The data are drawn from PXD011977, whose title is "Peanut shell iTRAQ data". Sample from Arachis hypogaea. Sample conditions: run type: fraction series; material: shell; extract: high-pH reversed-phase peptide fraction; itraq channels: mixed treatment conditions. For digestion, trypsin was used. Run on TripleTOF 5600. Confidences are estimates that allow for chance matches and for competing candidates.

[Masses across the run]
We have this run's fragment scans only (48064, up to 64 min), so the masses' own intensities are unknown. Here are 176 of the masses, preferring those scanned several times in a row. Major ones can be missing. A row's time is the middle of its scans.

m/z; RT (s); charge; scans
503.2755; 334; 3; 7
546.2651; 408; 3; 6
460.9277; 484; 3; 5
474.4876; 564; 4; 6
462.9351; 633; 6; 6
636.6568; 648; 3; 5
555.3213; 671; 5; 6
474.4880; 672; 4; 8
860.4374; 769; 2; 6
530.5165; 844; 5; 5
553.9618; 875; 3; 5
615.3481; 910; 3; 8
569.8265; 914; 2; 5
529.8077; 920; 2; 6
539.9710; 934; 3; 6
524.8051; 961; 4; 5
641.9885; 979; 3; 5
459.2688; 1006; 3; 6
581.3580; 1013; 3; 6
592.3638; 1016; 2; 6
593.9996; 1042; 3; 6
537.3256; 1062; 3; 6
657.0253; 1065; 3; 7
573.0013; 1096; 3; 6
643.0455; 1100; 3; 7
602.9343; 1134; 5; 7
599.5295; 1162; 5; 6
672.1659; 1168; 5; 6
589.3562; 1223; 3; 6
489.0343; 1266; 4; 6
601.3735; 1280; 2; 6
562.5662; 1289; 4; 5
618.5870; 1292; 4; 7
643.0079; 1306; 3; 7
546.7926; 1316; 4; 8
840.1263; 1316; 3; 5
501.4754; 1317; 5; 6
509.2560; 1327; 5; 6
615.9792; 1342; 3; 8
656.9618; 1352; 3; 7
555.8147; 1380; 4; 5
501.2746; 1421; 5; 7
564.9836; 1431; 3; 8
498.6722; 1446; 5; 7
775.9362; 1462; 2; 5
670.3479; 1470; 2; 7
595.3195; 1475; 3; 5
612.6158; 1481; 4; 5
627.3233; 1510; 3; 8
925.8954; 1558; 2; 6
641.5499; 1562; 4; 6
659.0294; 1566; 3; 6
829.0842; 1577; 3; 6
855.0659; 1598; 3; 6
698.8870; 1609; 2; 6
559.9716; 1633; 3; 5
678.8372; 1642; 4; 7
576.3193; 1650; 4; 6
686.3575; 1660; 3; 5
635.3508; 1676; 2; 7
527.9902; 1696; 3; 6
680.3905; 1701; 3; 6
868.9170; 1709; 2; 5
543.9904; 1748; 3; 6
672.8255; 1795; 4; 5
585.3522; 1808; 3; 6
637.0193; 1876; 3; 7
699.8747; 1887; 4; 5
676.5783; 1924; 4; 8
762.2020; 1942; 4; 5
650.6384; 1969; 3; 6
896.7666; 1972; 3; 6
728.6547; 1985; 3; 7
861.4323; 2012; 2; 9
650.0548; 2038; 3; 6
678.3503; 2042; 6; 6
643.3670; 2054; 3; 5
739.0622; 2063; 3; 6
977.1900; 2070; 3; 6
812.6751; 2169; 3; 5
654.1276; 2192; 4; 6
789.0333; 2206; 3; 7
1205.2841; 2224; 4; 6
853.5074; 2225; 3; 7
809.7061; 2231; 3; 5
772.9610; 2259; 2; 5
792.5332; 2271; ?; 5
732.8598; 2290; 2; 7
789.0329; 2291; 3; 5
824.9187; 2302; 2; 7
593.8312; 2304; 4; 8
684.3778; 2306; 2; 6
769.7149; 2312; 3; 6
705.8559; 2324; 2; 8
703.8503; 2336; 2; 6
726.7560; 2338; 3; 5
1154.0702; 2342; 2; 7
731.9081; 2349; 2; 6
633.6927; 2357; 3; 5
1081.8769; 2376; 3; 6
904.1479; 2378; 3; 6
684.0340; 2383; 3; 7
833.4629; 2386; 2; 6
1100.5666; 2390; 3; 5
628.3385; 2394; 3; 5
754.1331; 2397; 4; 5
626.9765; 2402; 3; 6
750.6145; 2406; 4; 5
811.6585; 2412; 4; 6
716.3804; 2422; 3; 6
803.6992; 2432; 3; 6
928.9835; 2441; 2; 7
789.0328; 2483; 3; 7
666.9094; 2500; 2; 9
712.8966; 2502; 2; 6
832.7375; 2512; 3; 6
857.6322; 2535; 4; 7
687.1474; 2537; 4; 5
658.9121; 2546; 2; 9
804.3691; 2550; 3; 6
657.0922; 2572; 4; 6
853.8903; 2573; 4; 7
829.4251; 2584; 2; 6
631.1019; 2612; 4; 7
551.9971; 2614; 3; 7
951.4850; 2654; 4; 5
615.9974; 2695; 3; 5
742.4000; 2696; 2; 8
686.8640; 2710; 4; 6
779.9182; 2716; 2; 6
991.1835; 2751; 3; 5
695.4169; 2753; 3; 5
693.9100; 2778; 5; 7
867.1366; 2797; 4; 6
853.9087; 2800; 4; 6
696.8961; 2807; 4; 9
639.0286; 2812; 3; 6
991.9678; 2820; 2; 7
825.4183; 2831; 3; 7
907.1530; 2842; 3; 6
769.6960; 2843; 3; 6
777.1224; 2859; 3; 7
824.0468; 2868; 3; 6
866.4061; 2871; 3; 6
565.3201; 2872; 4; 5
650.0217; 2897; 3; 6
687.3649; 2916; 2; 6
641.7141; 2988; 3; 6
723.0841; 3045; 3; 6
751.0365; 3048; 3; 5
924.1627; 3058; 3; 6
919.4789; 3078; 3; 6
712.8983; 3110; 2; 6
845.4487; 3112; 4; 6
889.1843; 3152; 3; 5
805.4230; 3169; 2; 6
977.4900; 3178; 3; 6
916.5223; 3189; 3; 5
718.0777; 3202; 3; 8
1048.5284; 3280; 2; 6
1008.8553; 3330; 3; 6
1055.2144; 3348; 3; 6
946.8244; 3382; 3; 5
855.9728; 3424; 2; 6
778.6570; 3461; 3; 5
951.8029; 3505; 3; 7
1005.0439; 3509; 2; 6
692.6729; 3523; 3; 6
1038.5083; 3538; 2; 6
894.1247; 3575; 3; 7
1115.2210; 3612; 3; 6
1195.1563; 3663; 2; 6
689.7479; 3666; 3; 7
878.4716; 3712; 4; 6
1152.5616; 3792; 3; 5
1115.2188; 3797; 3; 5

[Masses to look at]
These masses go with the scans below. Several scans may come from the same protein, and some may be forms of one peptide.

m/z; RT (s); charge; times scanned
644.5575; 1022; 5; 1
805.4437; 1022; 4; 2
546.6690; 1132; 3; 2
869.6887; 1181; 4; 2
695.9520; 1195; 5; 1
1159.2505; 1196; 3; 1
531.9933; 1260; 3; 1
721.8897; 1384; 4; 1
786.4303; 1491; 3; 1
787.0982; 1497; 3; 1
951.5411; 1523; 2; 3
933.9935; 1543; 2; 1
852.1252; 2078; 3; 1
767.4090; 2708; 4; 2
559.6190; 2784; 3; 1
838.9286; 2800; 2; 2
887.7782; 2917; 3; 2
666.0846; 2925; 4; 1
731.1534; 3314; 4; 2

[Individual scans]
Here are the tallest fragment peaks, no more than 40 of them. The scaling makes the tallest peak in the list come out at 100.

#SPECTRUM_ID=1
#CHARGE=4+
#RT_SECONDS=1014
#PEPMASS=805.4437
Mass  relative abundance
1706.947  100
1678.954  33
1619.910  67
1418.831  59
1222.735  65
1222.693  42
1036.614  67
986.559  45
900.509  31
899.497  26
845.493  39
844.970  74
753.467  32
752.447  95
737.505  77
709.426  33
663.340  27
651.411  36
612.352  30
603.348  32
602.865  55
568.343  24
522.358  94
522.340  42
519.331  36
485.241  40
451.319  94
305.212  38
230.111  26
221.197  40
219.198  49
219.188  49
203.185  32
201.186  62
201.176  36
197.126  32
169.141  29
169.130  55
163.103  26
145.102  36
Labelled peaks:
mz,ion
1706.947,b12
752.447,y4
522.358,y2
451.319,y1
737.505,b1
844.970,b12-18^2
1619.910,b11
1036.614,b4
1222.735,b6
1418.831,b8
602.865,b6-18^2
986.559,y6
305.212,cleaved tag
651.411,y3
1678.954,a12
197.126,int. PV
603.348,b6-17^2
230.111,int. TQ
899.497,y5
568.343,b5^2
Candidates, best first: {"[+304.2054]-K[+304.2054]SPDVSPVSGGSPVTQTSFTEAK[+304.2054]": "almost certain"}

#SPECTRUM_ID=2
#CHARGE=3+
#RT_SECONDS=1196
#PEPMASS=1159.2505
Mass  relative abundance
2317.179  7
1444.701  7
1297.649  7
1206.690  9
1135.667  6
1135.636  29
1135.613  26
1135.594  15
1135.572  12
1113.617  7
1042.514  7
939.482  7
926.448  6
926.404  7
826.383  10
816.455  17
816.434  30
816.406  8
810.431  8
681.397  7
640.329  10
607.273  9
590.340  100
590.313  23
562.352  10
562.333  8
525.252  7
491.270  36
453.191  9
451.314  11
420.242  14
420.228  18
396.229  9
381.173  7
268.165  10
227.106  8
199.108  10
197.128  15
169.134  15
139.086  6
Labelled peaks:
mz,ion
590.340,b3
491.270,b2
816.434,b5
1135.613,y7
197.128,int. VP
169.134,int. VP-28
420.242,b1
451.314,y1
562.352,a3
268.165,int. AVP
453.191,int. PEPE
810.431,y4
681.397,y3
1042.514,b7
1297.649,b10-18
1444.701,b11
939.482,y5
Candidates, best first: {"[+304.2054]-DAVPEPEATTEAPVAQETEAPVEEETK[+304.2054]": "highly likely"}

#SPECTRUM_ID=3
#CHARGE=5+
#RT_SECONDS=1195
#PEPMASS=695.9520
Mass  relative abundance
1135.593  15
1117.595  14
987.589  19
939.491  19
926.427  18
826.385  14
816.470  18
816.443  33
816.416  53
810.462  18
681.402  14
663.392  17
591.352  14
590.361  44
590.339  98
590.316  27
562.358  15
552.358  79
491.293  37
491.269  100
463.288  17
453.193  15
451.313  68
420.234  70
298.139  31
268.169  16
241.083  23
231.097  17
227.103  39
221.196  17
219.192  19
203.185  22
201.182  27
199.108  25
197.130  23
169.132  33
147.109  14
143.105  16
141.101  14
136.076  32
The same neutral mass as scan 2, at another charge and at about the same time. The peaks in common include that scan's b1, b2, b3, b5, y1, y3, y5 and y7.
Labelled peaks:
mz,ion
491.269,b2
590.339,b3
552.358,y2
420.234,b1
451.313,y1
816.443,b5
939.491,y5
663.392,y3-18
231.097,int. TE
268.169,y2-17^2
1135.593,y7
453.193,int. PEPE
681.402,y3
1117.595,y7-18
Candidates, best first: {"[+304.2054]-DAVPEPEATTEAPVAQETEAPVEEETK[+304.2054]": "highly likely"}

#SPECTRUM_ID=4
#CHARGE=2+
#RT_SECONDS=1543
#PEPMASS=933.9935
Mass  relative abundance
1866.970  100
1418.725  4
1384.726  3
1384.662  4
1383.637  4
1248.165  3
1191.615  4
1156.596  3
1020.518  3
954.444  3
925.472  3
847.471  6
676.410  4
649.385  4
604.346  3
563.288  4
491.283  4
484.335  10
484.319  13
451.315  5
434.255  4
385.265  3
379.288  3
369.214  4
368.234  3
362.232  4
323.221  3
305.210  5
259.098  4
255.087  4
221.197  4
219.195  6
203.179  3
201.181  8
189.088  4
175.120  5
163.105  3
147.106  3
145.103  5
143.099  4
Labelled peaks:
mz,ion
484.319,y4
847.471,y7
175.120,y1
305.210,cleaved tag
1191.615,y11
362.232,b1
1418.725,y13
1020.518,b8
925.472,p-17^2
368.234,y3-17
Candidates, best first: {"[+304.2054]-GSNITGADFTDVPLR": "highly likely"}

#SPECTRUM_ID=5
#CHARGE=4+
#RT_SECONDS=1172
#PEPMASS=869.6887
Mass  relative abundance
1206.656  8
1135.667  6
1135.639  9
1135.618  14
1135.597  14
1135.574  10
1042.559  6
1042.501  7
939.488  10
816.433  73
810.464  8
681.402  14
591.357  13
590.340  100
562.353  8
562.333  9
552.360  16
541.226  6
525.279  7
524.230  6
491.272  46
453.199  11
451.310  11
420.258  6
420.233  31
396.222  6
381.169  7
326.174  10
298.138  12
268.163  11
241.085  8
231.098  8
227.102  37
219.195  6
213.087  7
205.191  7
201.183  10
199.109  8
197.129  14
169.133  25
The same neutral mass as scan 3, at another charge and at about the same time. Shared peaks include that scan's b2, b3, b5, y1, y2, y3, y5 and y7.
Labelled peaks:
mz,ion
590.340,b3
816.433,b5
491.272,b2
227.102,int. PE
420.233,b1
169.133,int. VP-28
552.360,y2
197.129,int. VP
1135.618,y7
681.402,y3
298.138,int. PEA
451.310,y1
268.163,int. AVP
939.488,y5
1206.656,y8
562.353,a3
524.230,int. PEPEA
396.222,int. PVAQ
Candidates, best first: {"[+304.2054]-DAVPEPEATTEAPVAQETEAPVEEETK[+304.2054]": "highly likely"}

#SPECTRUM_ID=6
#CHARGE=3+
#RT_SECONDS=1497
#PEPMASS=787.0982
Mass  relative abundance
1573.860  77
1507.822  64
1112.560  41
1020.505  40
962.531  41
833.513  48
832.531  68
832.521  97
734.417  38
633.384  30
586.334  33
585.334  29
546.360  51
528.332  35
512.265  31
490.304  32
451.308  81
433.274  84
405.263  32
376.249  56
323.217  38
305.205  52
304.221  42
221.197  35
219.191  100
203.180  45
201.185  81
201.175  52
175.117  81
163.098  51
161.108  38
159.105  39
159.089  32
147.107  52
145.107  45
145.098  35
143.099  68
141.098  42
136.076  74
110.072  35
Labelled peaks:
mz,ion
433.274,b1
175.117,y1
136.076,imm(Y)
832.531,y4
1507.822,y10-17
546.360,b2
633.384,b3
Candidates, best first: {"[+304.2054]-QISEAYDVLSDPQK[+304.2054]R isolated at M+2": "about even", "[+304.2054]-QISEAYDVLSDPQ[+0.9840]K[+304.2054]R isolated at M+1": "less likely"}
Deamidation and a 13C precursor both add about 1 Da.

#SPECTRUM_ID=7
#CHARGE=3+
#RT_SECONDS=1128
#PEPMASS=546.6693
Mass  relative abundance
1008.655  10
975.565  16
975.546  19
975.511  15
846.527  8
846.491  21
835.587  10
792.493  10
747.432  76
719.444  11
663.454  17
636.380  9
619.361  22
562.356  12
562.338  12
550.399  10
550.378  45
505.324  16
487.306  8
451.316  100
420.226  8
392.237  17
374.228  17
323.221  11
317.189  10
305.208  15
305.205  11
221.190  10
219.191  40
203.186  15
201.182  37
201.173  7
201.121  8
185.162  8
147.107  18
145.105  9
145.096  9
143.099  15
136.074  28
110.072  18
Labelled peaks:
mz,ion
451.316,y1
747.432,b5
550.378,y2
619.361,b4
846.491,b6
975.546,b7
392.237,b1
663.454,y3
505.324,b2
305.208,cleaved tag
562.356,b3
792.493,y4
487.306,b2-18
Candidates, best first: {"[+304.2054]-SLGGQVELVK[+304.2054]": "almost certain"}

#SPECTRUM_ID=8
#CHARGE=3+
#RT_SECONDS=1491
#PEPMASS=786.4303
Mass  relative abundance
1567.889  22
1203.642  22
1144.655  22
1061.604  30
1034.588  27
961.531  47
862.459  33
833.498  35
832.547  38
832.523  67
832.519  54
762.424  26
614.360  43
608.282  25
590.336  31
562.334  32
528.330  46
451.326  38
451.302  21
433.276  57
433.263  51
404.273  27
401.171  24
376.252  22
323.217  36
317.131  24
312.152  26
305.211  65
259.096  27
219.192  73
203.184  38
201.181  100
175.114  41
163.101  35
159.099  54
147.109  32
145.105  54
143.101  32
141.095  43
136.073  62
Labelled peaks:
mz,ion
832.523,y4
305.211,cleaved tag
136.073,imm(Y)
433.276,b1
1034.588,y6
762.424,b4
Candidates, best first: {"[+304.2054]-QISEAYDVLSDPQK[+304.2054]R": "highly likely"}

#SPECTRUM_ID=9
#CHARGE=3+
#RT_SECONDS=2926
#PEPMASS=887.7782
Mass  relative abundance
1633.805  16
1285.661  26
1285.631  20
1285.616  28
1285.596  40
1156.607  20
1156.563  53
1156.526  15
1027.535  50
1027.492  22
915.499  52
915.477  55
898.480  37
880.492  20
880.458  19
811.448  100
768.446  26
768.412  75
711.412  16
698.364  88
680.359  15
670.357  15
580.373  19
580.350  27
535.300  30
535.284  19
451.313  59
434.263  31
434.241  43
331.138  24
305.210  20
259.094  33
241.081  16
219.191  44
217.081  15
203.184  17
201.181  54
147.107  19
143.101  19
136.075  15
Labelled peaks:
mz,ion
811.448,b4
698.364,b3
768.412,y4
451.313,y1
1156.563,b7
915.499,y5
1027.535,b6
898.480,b5
259.094,int. EE
434.263,b1
535.300,b2
1285.616,b8
580.350,y2
305.210,cleaved tag
880.458,b5-18
241.081,int. EE-18
711.412,y3
217.081,int. SE
136.075,imm(Y)
680.359,b3-18
Candidates, best first: {"[+304.2054]-ETYLSEEEFNSIFGMEK[+304.2054]": "almost certain"}

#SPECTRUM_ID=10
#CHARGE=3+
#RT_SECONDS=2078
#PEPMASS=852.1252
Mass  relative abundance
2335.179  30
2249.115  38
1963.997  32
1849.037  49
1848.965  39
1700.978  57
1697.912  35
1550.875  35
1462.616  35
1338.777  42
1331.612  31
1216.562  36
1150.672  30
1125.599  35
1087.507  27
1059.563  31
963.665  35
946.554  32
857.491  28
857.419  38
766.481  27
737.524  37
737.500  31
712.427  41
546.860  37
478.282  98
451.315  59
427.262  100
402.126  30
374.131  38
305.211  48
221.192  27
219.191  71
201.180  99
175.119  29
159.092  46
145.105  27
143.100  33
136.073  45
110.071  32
Labelled peaks:
mz,ion
478.282,y4
305.211,cleaved tag
136.073,imm(Y)
1338.777,b6
857.419,y7
546.860,b4^2
737.524,b1
1216.562,y10
1697.912,b9
1550.875,b8-18
1462.616,y12
963.665,b3
175.119,y1
1087.507,y9
Candidates, best first: {"[+304.2054]-K[+304.2054]LIEMDETEYTDVFGR": "highly likely"}

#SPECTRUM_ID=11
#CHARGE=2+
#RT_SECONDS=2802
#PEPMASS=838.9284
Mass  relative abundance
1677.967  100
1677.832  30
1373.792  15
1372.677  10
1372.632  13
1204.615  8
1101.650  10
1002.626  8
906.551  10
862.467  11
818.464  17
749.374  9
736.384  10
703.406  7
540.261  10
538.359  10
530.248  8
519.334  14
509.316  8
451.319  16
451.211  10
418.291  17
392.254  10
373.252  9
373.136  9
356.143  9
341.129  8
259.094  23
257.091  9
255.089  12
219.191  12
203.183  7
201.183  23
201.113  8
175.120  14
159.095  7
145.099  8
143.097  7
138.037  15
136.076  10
Labelled peaks:
mz,ion
175.120,y1
862.467,y7
136.076,imm(Y)
749.374,y6
Candidates, best first: {"[+304.2054]-SYMEIMAMIQR": "highly likely"}

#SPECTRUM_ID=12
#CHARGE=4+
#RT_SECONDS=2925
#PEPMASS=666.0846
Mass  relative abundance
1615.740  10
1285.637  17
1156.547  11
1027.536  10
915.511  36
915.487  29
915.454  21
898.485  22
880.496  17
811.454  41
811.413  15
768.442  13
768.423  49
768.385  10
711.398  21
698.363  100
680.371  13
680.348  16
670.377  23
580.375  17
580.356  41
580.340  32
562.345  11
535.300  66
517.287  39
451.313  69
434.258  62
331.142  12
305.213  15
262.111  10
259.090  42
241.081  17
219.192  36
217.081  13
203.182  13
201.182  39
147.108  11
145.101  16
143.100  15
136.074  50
The same neutral mass as scan 9, at another charge and at about the same time. Shared peaks include scan 9's b5, b6, b7, y1, y2, y3, y4 and y5.
Labelled peaks:
mz,ion
698.363,b3
451.313,y1
535.300,b2
434.258,b1
136.074,imm(Y)
768.423,y4
259.090,int. EE
580.356,y2
811.454,b4
517.287,b2-18
915.487,y5
670.377,a3
898.485,b5
711.398,y3
241.081,int. EE-18
680.348,b3-18
305.213,cleaved tag
217.081,int. SE
1156.547,b7
562.345,y2-18
1615.740,b11-18
1027.536,b6
Candidates, best first: {"[+304.2054]-ETYLSEEEFNSIFGMEK[+304.2054]": "almost certain"}

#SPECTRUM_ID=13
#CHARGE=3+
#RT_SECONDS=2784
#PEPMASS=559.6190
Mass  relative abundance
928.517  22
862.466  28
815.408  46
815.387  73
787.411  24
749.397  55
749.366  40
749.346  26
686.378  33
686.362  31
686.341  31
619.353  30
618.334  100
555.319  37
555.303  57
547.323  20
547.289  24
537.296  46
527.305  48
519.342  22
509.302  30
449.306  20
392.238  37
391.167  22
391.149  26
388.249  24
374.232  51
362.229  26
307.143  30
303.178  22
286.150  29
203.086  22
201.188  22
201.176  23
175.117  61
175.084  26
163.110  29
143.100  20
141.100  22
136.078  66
The same neutral mass as scan 11, at another charge and at about the same time. Recurring here: scan 11's y1, y6 and y7.
Labelled peaks:
mz,ion
618.334,y5
815.387,b4
136.078,imm(Y)
175.117,y1
555.303,b2
527.305,a2
537.296,b2-18
749.366,y6
392.238,b1
686.341,b3
286.150,y2-17
862.466,y7
547.289,y4
303.178,y2
Candidates, best first: {"[+304.2054]-SYMEIMAMIQR": "almost certain"}

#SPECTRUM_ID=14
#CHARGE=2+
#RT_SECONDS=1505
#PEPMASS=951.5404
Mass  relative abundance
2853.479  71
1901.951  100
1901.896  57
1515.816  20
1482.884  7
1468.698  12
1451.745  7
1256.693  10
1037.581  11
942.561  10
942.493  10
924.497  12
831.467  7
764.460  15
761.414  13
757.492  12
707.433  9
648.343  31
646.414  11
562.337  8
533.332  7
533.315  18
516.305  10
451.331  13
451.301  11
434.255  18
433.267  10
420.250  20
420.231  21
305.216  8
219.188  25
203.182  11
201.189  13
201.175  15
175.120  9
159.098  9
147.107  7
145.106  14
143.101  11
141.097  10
Labelled peaks:
mz,ion
648.343,b3
533.315,b2
764.460,y4
924.497,b5
1037.581,b6
707.433,y3
1451.745,b10
Candidates, best first: {"[+304.2054]-DLDIYLTGQQK[+304.2054]": "highly likely"}

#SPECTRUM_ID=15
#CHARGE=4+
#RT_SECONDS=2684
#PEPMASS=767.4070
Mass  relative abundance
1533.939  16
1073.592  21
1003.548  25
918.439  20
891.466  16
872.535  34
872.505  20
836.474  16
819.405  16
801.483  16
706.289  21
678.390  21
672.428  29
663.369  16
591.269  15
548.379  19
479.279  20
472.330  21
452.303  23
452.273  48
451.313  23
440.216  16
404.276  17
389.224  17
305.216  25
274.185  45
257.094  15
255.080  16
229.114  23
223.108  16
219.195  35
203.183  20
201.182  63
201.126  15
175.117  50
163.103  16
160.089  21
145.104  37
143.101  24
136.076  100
Labelled peaks:
mz,ion
136.076,imm(Y)
175.117,y1
872.535,y8
672.428,y6
1003.548,y9
305.216,cleaved tag
472.330,y4
678.390,b7^2
479.279,b2
801.483,y7
891.466,b11-18^2
Candidates, best first: {"[+304.2054]-SSISDK[+304.2054]EISDETYMAESIALIR": "highly likely"}

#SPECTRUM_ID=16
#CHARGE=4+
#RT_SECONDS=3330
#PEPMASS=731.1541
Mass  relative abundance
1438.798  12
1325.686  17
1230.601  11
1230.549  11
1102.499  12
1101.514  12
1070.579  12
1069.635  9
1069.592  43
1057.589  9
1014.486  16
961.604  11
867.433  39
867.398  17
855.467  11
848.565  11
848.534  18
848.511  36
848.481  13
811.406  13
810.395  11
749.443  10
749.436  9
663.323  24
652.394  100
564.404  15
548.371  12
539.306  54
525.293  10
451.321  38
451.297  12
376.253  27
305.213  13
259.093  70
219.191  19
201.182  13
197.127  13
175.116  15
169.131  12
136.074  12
Labelled peaks:
mz,ion
1325.686,b11
175.116,y1
305.213,cleaved tag
1070.579,y10
855.467,b6
Candidates, best first: {"[+304.2054]-EAGGHVIGQDGLISLVPTVVDLVGN[+0.9840]R isolated at M+1": "less likely", "[+304.2054]-EAGGHVIGQDGLISLVPTVVDLVGNR isolated at M+2": "less likely", "[+304.2054]-EAGGHVIGQ[+0.9840]DGLISLVPTVVDLVGNR isolated at M+1": "less likely"}
Deamidation and a 13C precursor both add about 1 Da.

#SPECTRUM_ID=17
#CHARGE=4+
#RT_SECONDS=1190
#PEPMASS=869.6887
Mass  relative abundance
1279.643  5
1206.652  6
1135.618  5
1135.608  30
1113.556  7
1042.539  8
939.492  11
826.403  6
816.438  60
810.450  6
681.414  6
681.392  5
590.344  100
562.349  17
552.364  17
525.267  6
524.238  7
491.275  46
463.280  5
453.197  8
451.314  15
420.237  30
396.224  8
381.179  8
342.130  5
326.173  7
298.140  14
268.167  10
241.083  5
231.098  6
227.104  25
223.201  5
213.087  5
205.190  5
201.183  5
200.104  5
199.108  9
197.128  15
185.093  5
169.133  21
The same precursor as scan 5 and at about the same time. Recurring here: scan 5's b3, b5, y1, y2, y3, y5, y7 and y8.
Labelled peaks:
mz,ion
590.344,b3
816.438,b5
491.275,b2
420.237,b1
227.104,int. PE
169.133,int. VP-28
562.349,a3
552.364,y2
197.128,int. VP
451.314,y1
298.140,int. PEA
939.492,y5
268.167,int. AVP
199.108,int. PE-28
453.197,int. PEPE
1042.539,b7
396.224,int. PVAQ
326.173,int. VPE
1113.556,b8
810.450,y4
231.098,int. TE
1206.652,y8
525.267,int. PVAQE
681.414,y3
1135.618,y7
463.280,a2
200.104,int. AQ
213.087,int. TE-18
Candidates, best first: {"[+304.2054]-DAVPEPEATTEAPVAQETEAPVEEETK[+304.2054]": "almost certain"}

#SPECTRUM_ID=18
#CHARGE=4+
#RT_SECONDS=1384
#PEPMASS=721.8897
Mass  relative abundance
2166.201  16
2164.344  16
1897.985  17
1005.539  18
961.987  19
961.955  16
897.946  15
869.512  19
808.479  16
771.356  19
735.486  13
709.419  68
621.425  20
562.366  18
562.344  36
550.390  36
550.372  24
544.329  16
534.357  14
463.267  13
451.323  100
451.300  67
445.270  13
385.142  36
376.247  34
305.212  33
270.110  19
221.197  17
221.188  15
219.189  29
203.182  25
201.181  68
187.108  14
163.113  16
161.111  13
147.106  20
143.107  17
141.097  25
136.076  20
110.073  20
Labelled peaks:
mz,ion
451.323,y1
709.419,b4
562.344,b3
550.390,y2
376.247,b1
305.212,cleaved tag
621.425,y3
961.987,b14^2
544.329,b3-18
808.479,b5
897.946,b13^2
534.357,a3
445.270,b2-18
Candidates, best first: {"[+304.2054]-ASVFVNTEPMREEQVQNAVK[+304.2054]": "highly likely"}

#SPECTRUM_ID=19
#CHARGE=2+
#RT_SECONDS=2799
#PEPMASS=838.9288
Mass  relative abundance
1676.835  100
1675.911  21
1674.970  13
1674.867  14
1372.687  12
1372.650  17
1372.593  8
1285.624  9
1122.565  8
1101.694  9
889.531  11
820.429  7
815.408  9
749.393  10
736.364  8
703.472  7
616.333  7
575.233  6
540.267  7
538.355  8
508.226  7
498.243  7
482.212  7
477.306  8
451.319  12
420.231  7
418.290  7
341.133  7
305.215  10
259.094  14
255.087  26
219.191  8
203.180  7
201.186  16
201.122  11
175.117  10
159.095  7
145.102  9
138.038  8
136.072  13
Labelled peaks:
mz,ion
749.393,y6
175.117,y1
305.215,cleaved tag
1285.624,y10
1122.565,y9
Candidates, best first: {"[+304.2054]-SYMEIMAMIQR": "highly likely"}

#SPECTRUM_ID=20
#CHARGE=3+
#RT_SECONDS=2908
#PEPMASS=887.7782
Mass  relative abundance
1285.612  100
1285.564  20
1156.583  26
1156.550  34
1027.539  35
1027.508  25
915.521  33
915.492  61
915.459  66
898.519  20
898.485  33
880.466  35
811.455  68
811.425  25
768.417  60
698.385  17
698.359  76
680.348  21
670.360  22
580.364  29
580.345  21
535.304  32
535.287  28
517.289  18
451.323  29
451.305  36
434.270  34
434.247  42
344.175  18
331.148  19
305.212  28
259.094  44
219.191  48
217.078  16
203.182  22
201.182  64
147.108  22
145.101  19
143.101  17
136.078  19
Same precursor as scan 9 and at about the same time. Recurring here: scan 9's b5, b6, b7, b8, y1, y2, y4 and y5.
Labelled peaks:
mz,ion
1285.612,b8
698.359,b3
811.455,b4
915.492,y5
768.417,y4
259.094,int. EE
434.247,b1
880.466,b5-18
1027.539,b6
898.485,b5
535.304,b2
580.364,y2
451.323,y1
305.212,cleaved tag
1156.583,b7
670.360,a3
680.348,b3-18
136.078,imm(Y)
517.289,b2-18
Candidates, best first: {"[+304.2054]-ETYLSEEEFNSIFGMEK[+304.2054]": "almost certain"}

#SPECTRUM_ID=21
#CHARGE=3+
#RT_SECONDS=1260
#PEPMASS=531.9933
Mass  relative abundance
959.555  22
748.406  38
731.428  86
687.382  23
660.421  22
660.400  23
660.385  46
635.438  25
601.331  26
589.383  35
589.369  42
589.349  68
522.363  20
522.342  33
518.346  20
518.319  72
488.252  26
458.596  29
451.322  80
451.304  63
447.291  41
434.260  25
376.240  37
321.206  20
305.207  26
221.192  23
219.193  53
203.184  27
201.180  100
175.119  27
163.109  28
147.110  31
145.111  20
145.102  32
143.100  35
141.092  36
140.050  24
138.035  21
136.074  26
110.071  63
Labelled peaks:
mz,ion
731.428,b6
451.322,y1
518.319,b3
589.369,b4
447.291,b2
635.438,y3
660.400,b5
959.555,b8
522.363,y2
Candidates, best first: {"[+304.2054]-AAAAAAVELAK[+304.2054]": "almost certain"}

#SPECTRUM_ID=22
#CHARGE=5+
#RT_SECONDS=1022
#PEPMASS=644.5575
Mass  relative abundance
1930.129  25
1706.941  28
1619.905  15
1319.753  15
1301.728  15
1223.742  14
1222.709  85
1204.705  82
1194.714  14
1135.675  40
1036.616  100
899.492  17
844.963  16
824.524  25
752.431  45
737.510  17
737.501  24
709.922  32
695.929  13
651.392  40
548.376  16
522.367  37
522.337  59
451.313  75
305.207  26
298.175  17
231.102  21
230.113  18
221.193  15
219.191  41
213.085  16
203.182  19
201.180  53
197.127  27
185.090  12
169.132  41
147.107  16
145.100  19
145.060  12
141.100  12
The same neutral mass as scan 1, in a different charge state and at about the same time. Recurring here: scan 1's b1, b4, b6, b11, b12, y1, y4 and y5.
Labelled peaks:
mz,ion
1036.616,b4
1222.709,b6
1204.705,b6-18
451.313,y1
752.431,y4
169.132,int. PV-28
651.392,y3
1135.675,b5
709.922,b8^2
1706.941,b12
197.127,int. PV
305.207,cleaved tag
824.524,b2
230.113,int. TQ
737.510,b1
899.492,y5
298.175,int. PVT
844.963,b12-18^2
213.085,int. PD
1319.753,b7
1619.905,b11
1194.714,a6
185.090,int. SP
145.060,int. SG
Candidates, best first: {"[+304.2054]-K[+304.2054]SPDVSPVSGGSPVTQTSFTEAK[+304.2054]": "almost certain"}

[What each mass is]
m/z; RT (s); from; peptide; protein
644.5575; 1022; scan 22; [+304.2054]-K[+304.2054]SPDVSPVSGGSPVTQTSFTEAK[+304.2054]; HP domain-containing protein (A0A445E0T2)
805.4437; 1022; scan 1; [+304.2054]-K[+304.2054]SPDVSPVSGGSPVTQTSFTEAK[+304.2054]; HP domain-containing protein (A0A445E0T2)
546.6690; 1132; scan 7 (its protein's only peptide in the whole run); [+304.2054]-SLGGQVELVK[+304.2054]; Divinyl chlorophyllide a 8-vinyl-reductase, chloroplastic (A0A445B319) (rests on one peptide)
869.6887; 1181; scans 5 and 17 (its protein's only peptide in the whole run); [+304.2054]-DAVPEPEATTEAPVAQETEAPVEEETK[+304.2054]; Uncharacterized protein (A0A445EL02) (rests on one peptide)
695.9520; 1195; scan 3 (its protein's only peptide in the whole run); [+304.2054]-DAVPEPEATTEAPVAQETEAPVEEETK[+304.2054]; Uncharacterized protein (A0A445EL02) (rests on one peptide)
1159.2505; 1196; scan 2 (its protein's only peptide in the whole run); [+304.2054]-DAVPEPEATTEAPVAQETEAPVEEETK[+304.2054]; Uncharacterized protein (A0A445EL02) (rests on one peptide)
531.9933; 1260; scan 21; [+304.2054]-AAAAAAVELAK[+304.2054]; Peroxisomal membrane protein PEX14 (A0A444XCK2)
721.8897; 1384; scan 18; [+304.2054]-ASVFVNTEPMREEQVQNAVK[+304.2054]; Peroxisomal membrane protein PEX14 (A0A444XCK2)
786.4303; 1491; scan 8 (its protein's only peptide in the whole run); [+304.2054]-QISEAYDVLSDPQK[+304.2054]R; J domain-containing protein (A0A445BXJ2) (rests on one peptide)
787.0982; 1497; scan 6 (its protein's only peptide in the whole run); [+304.2054]-QISEAYDVLSDPQK[+304.2054]R isolated at M+2 (only a guess); J domain-containing protein (A0A445BXJ2), if the peptide is right (rests on one peptide)
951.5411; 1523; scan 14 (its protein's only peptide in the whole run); [+304.2054]-DLDIYLTGQQK[+304.2054]; DEAD-box ATP-dependent RNA helicase 7 (A0A445D5G6) (rests on one peptide)
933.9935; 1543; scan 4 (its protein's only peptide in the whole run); [+304.2054]-GSNITGADFTDVPLR; Thylakoid lumenal 15 kDa protein (A0A444ZW84) (rests on one peptide)
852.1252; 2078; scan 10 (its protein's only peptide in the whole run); [+304.2054]-K[+304.2054]LIEMDETEYTDVFGR; Nitronate monooxygenase domain-containing protein (A0A444WZ35) (rests on one peptide)
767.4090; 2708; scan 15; [+304.2054]-SSISDK[+304.2054]EISDETYMAESIALIR; HP domain-containing protein (A0A445E0T2)
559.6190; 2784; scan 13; [+304.2054]-SYMEIMAMIQR; Peroxisomal membrane protein PEX14 (A0A444XCK2)
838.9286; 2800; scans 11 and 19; [+304.2054]-SYMEIMAMIQR; Peroxisomal membrane protein PEX14 (A0A444XCK2)
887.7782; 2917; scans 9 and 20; [+304.2054]-ETYLSEEEFNSIFGMEK[+304.2054]; HP domain-containing protein (A0A445E0T2)
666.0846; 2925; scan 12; [+304.2054]-ETYLSEEEFNSIFGMEK[+304.2054]; HP domain-containing protein (A0A445E0T2)
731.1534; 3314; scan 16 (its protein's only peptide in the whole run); [+304.2054]-EAGGHVIGQDGLISLVPTVVDLVGN[+0.9840]R isolated at M+1 (only a guess); Nitronate monooxygenase domain-containing protein (A0A444WZ35), if the peptide is right (rests on one peptide)

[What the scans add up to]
- Scans 1, 9, 12, 15, 20 and 22: 3 peptides of HP domain-containing protein (Ahy_A03g015563, A0A445E0T2). These scans cover residues 504-525, 849-871 and 933-949 of its 970 residues.
- Scans 11, 13, 18, 19 and 21: 3 peptides of Peroxisomal membrane protein PEX14 (Ahy_B09g094983, A0A444XCK2). These scans cover residues 32-51, 204-214 and 358-368 of its 546 residues.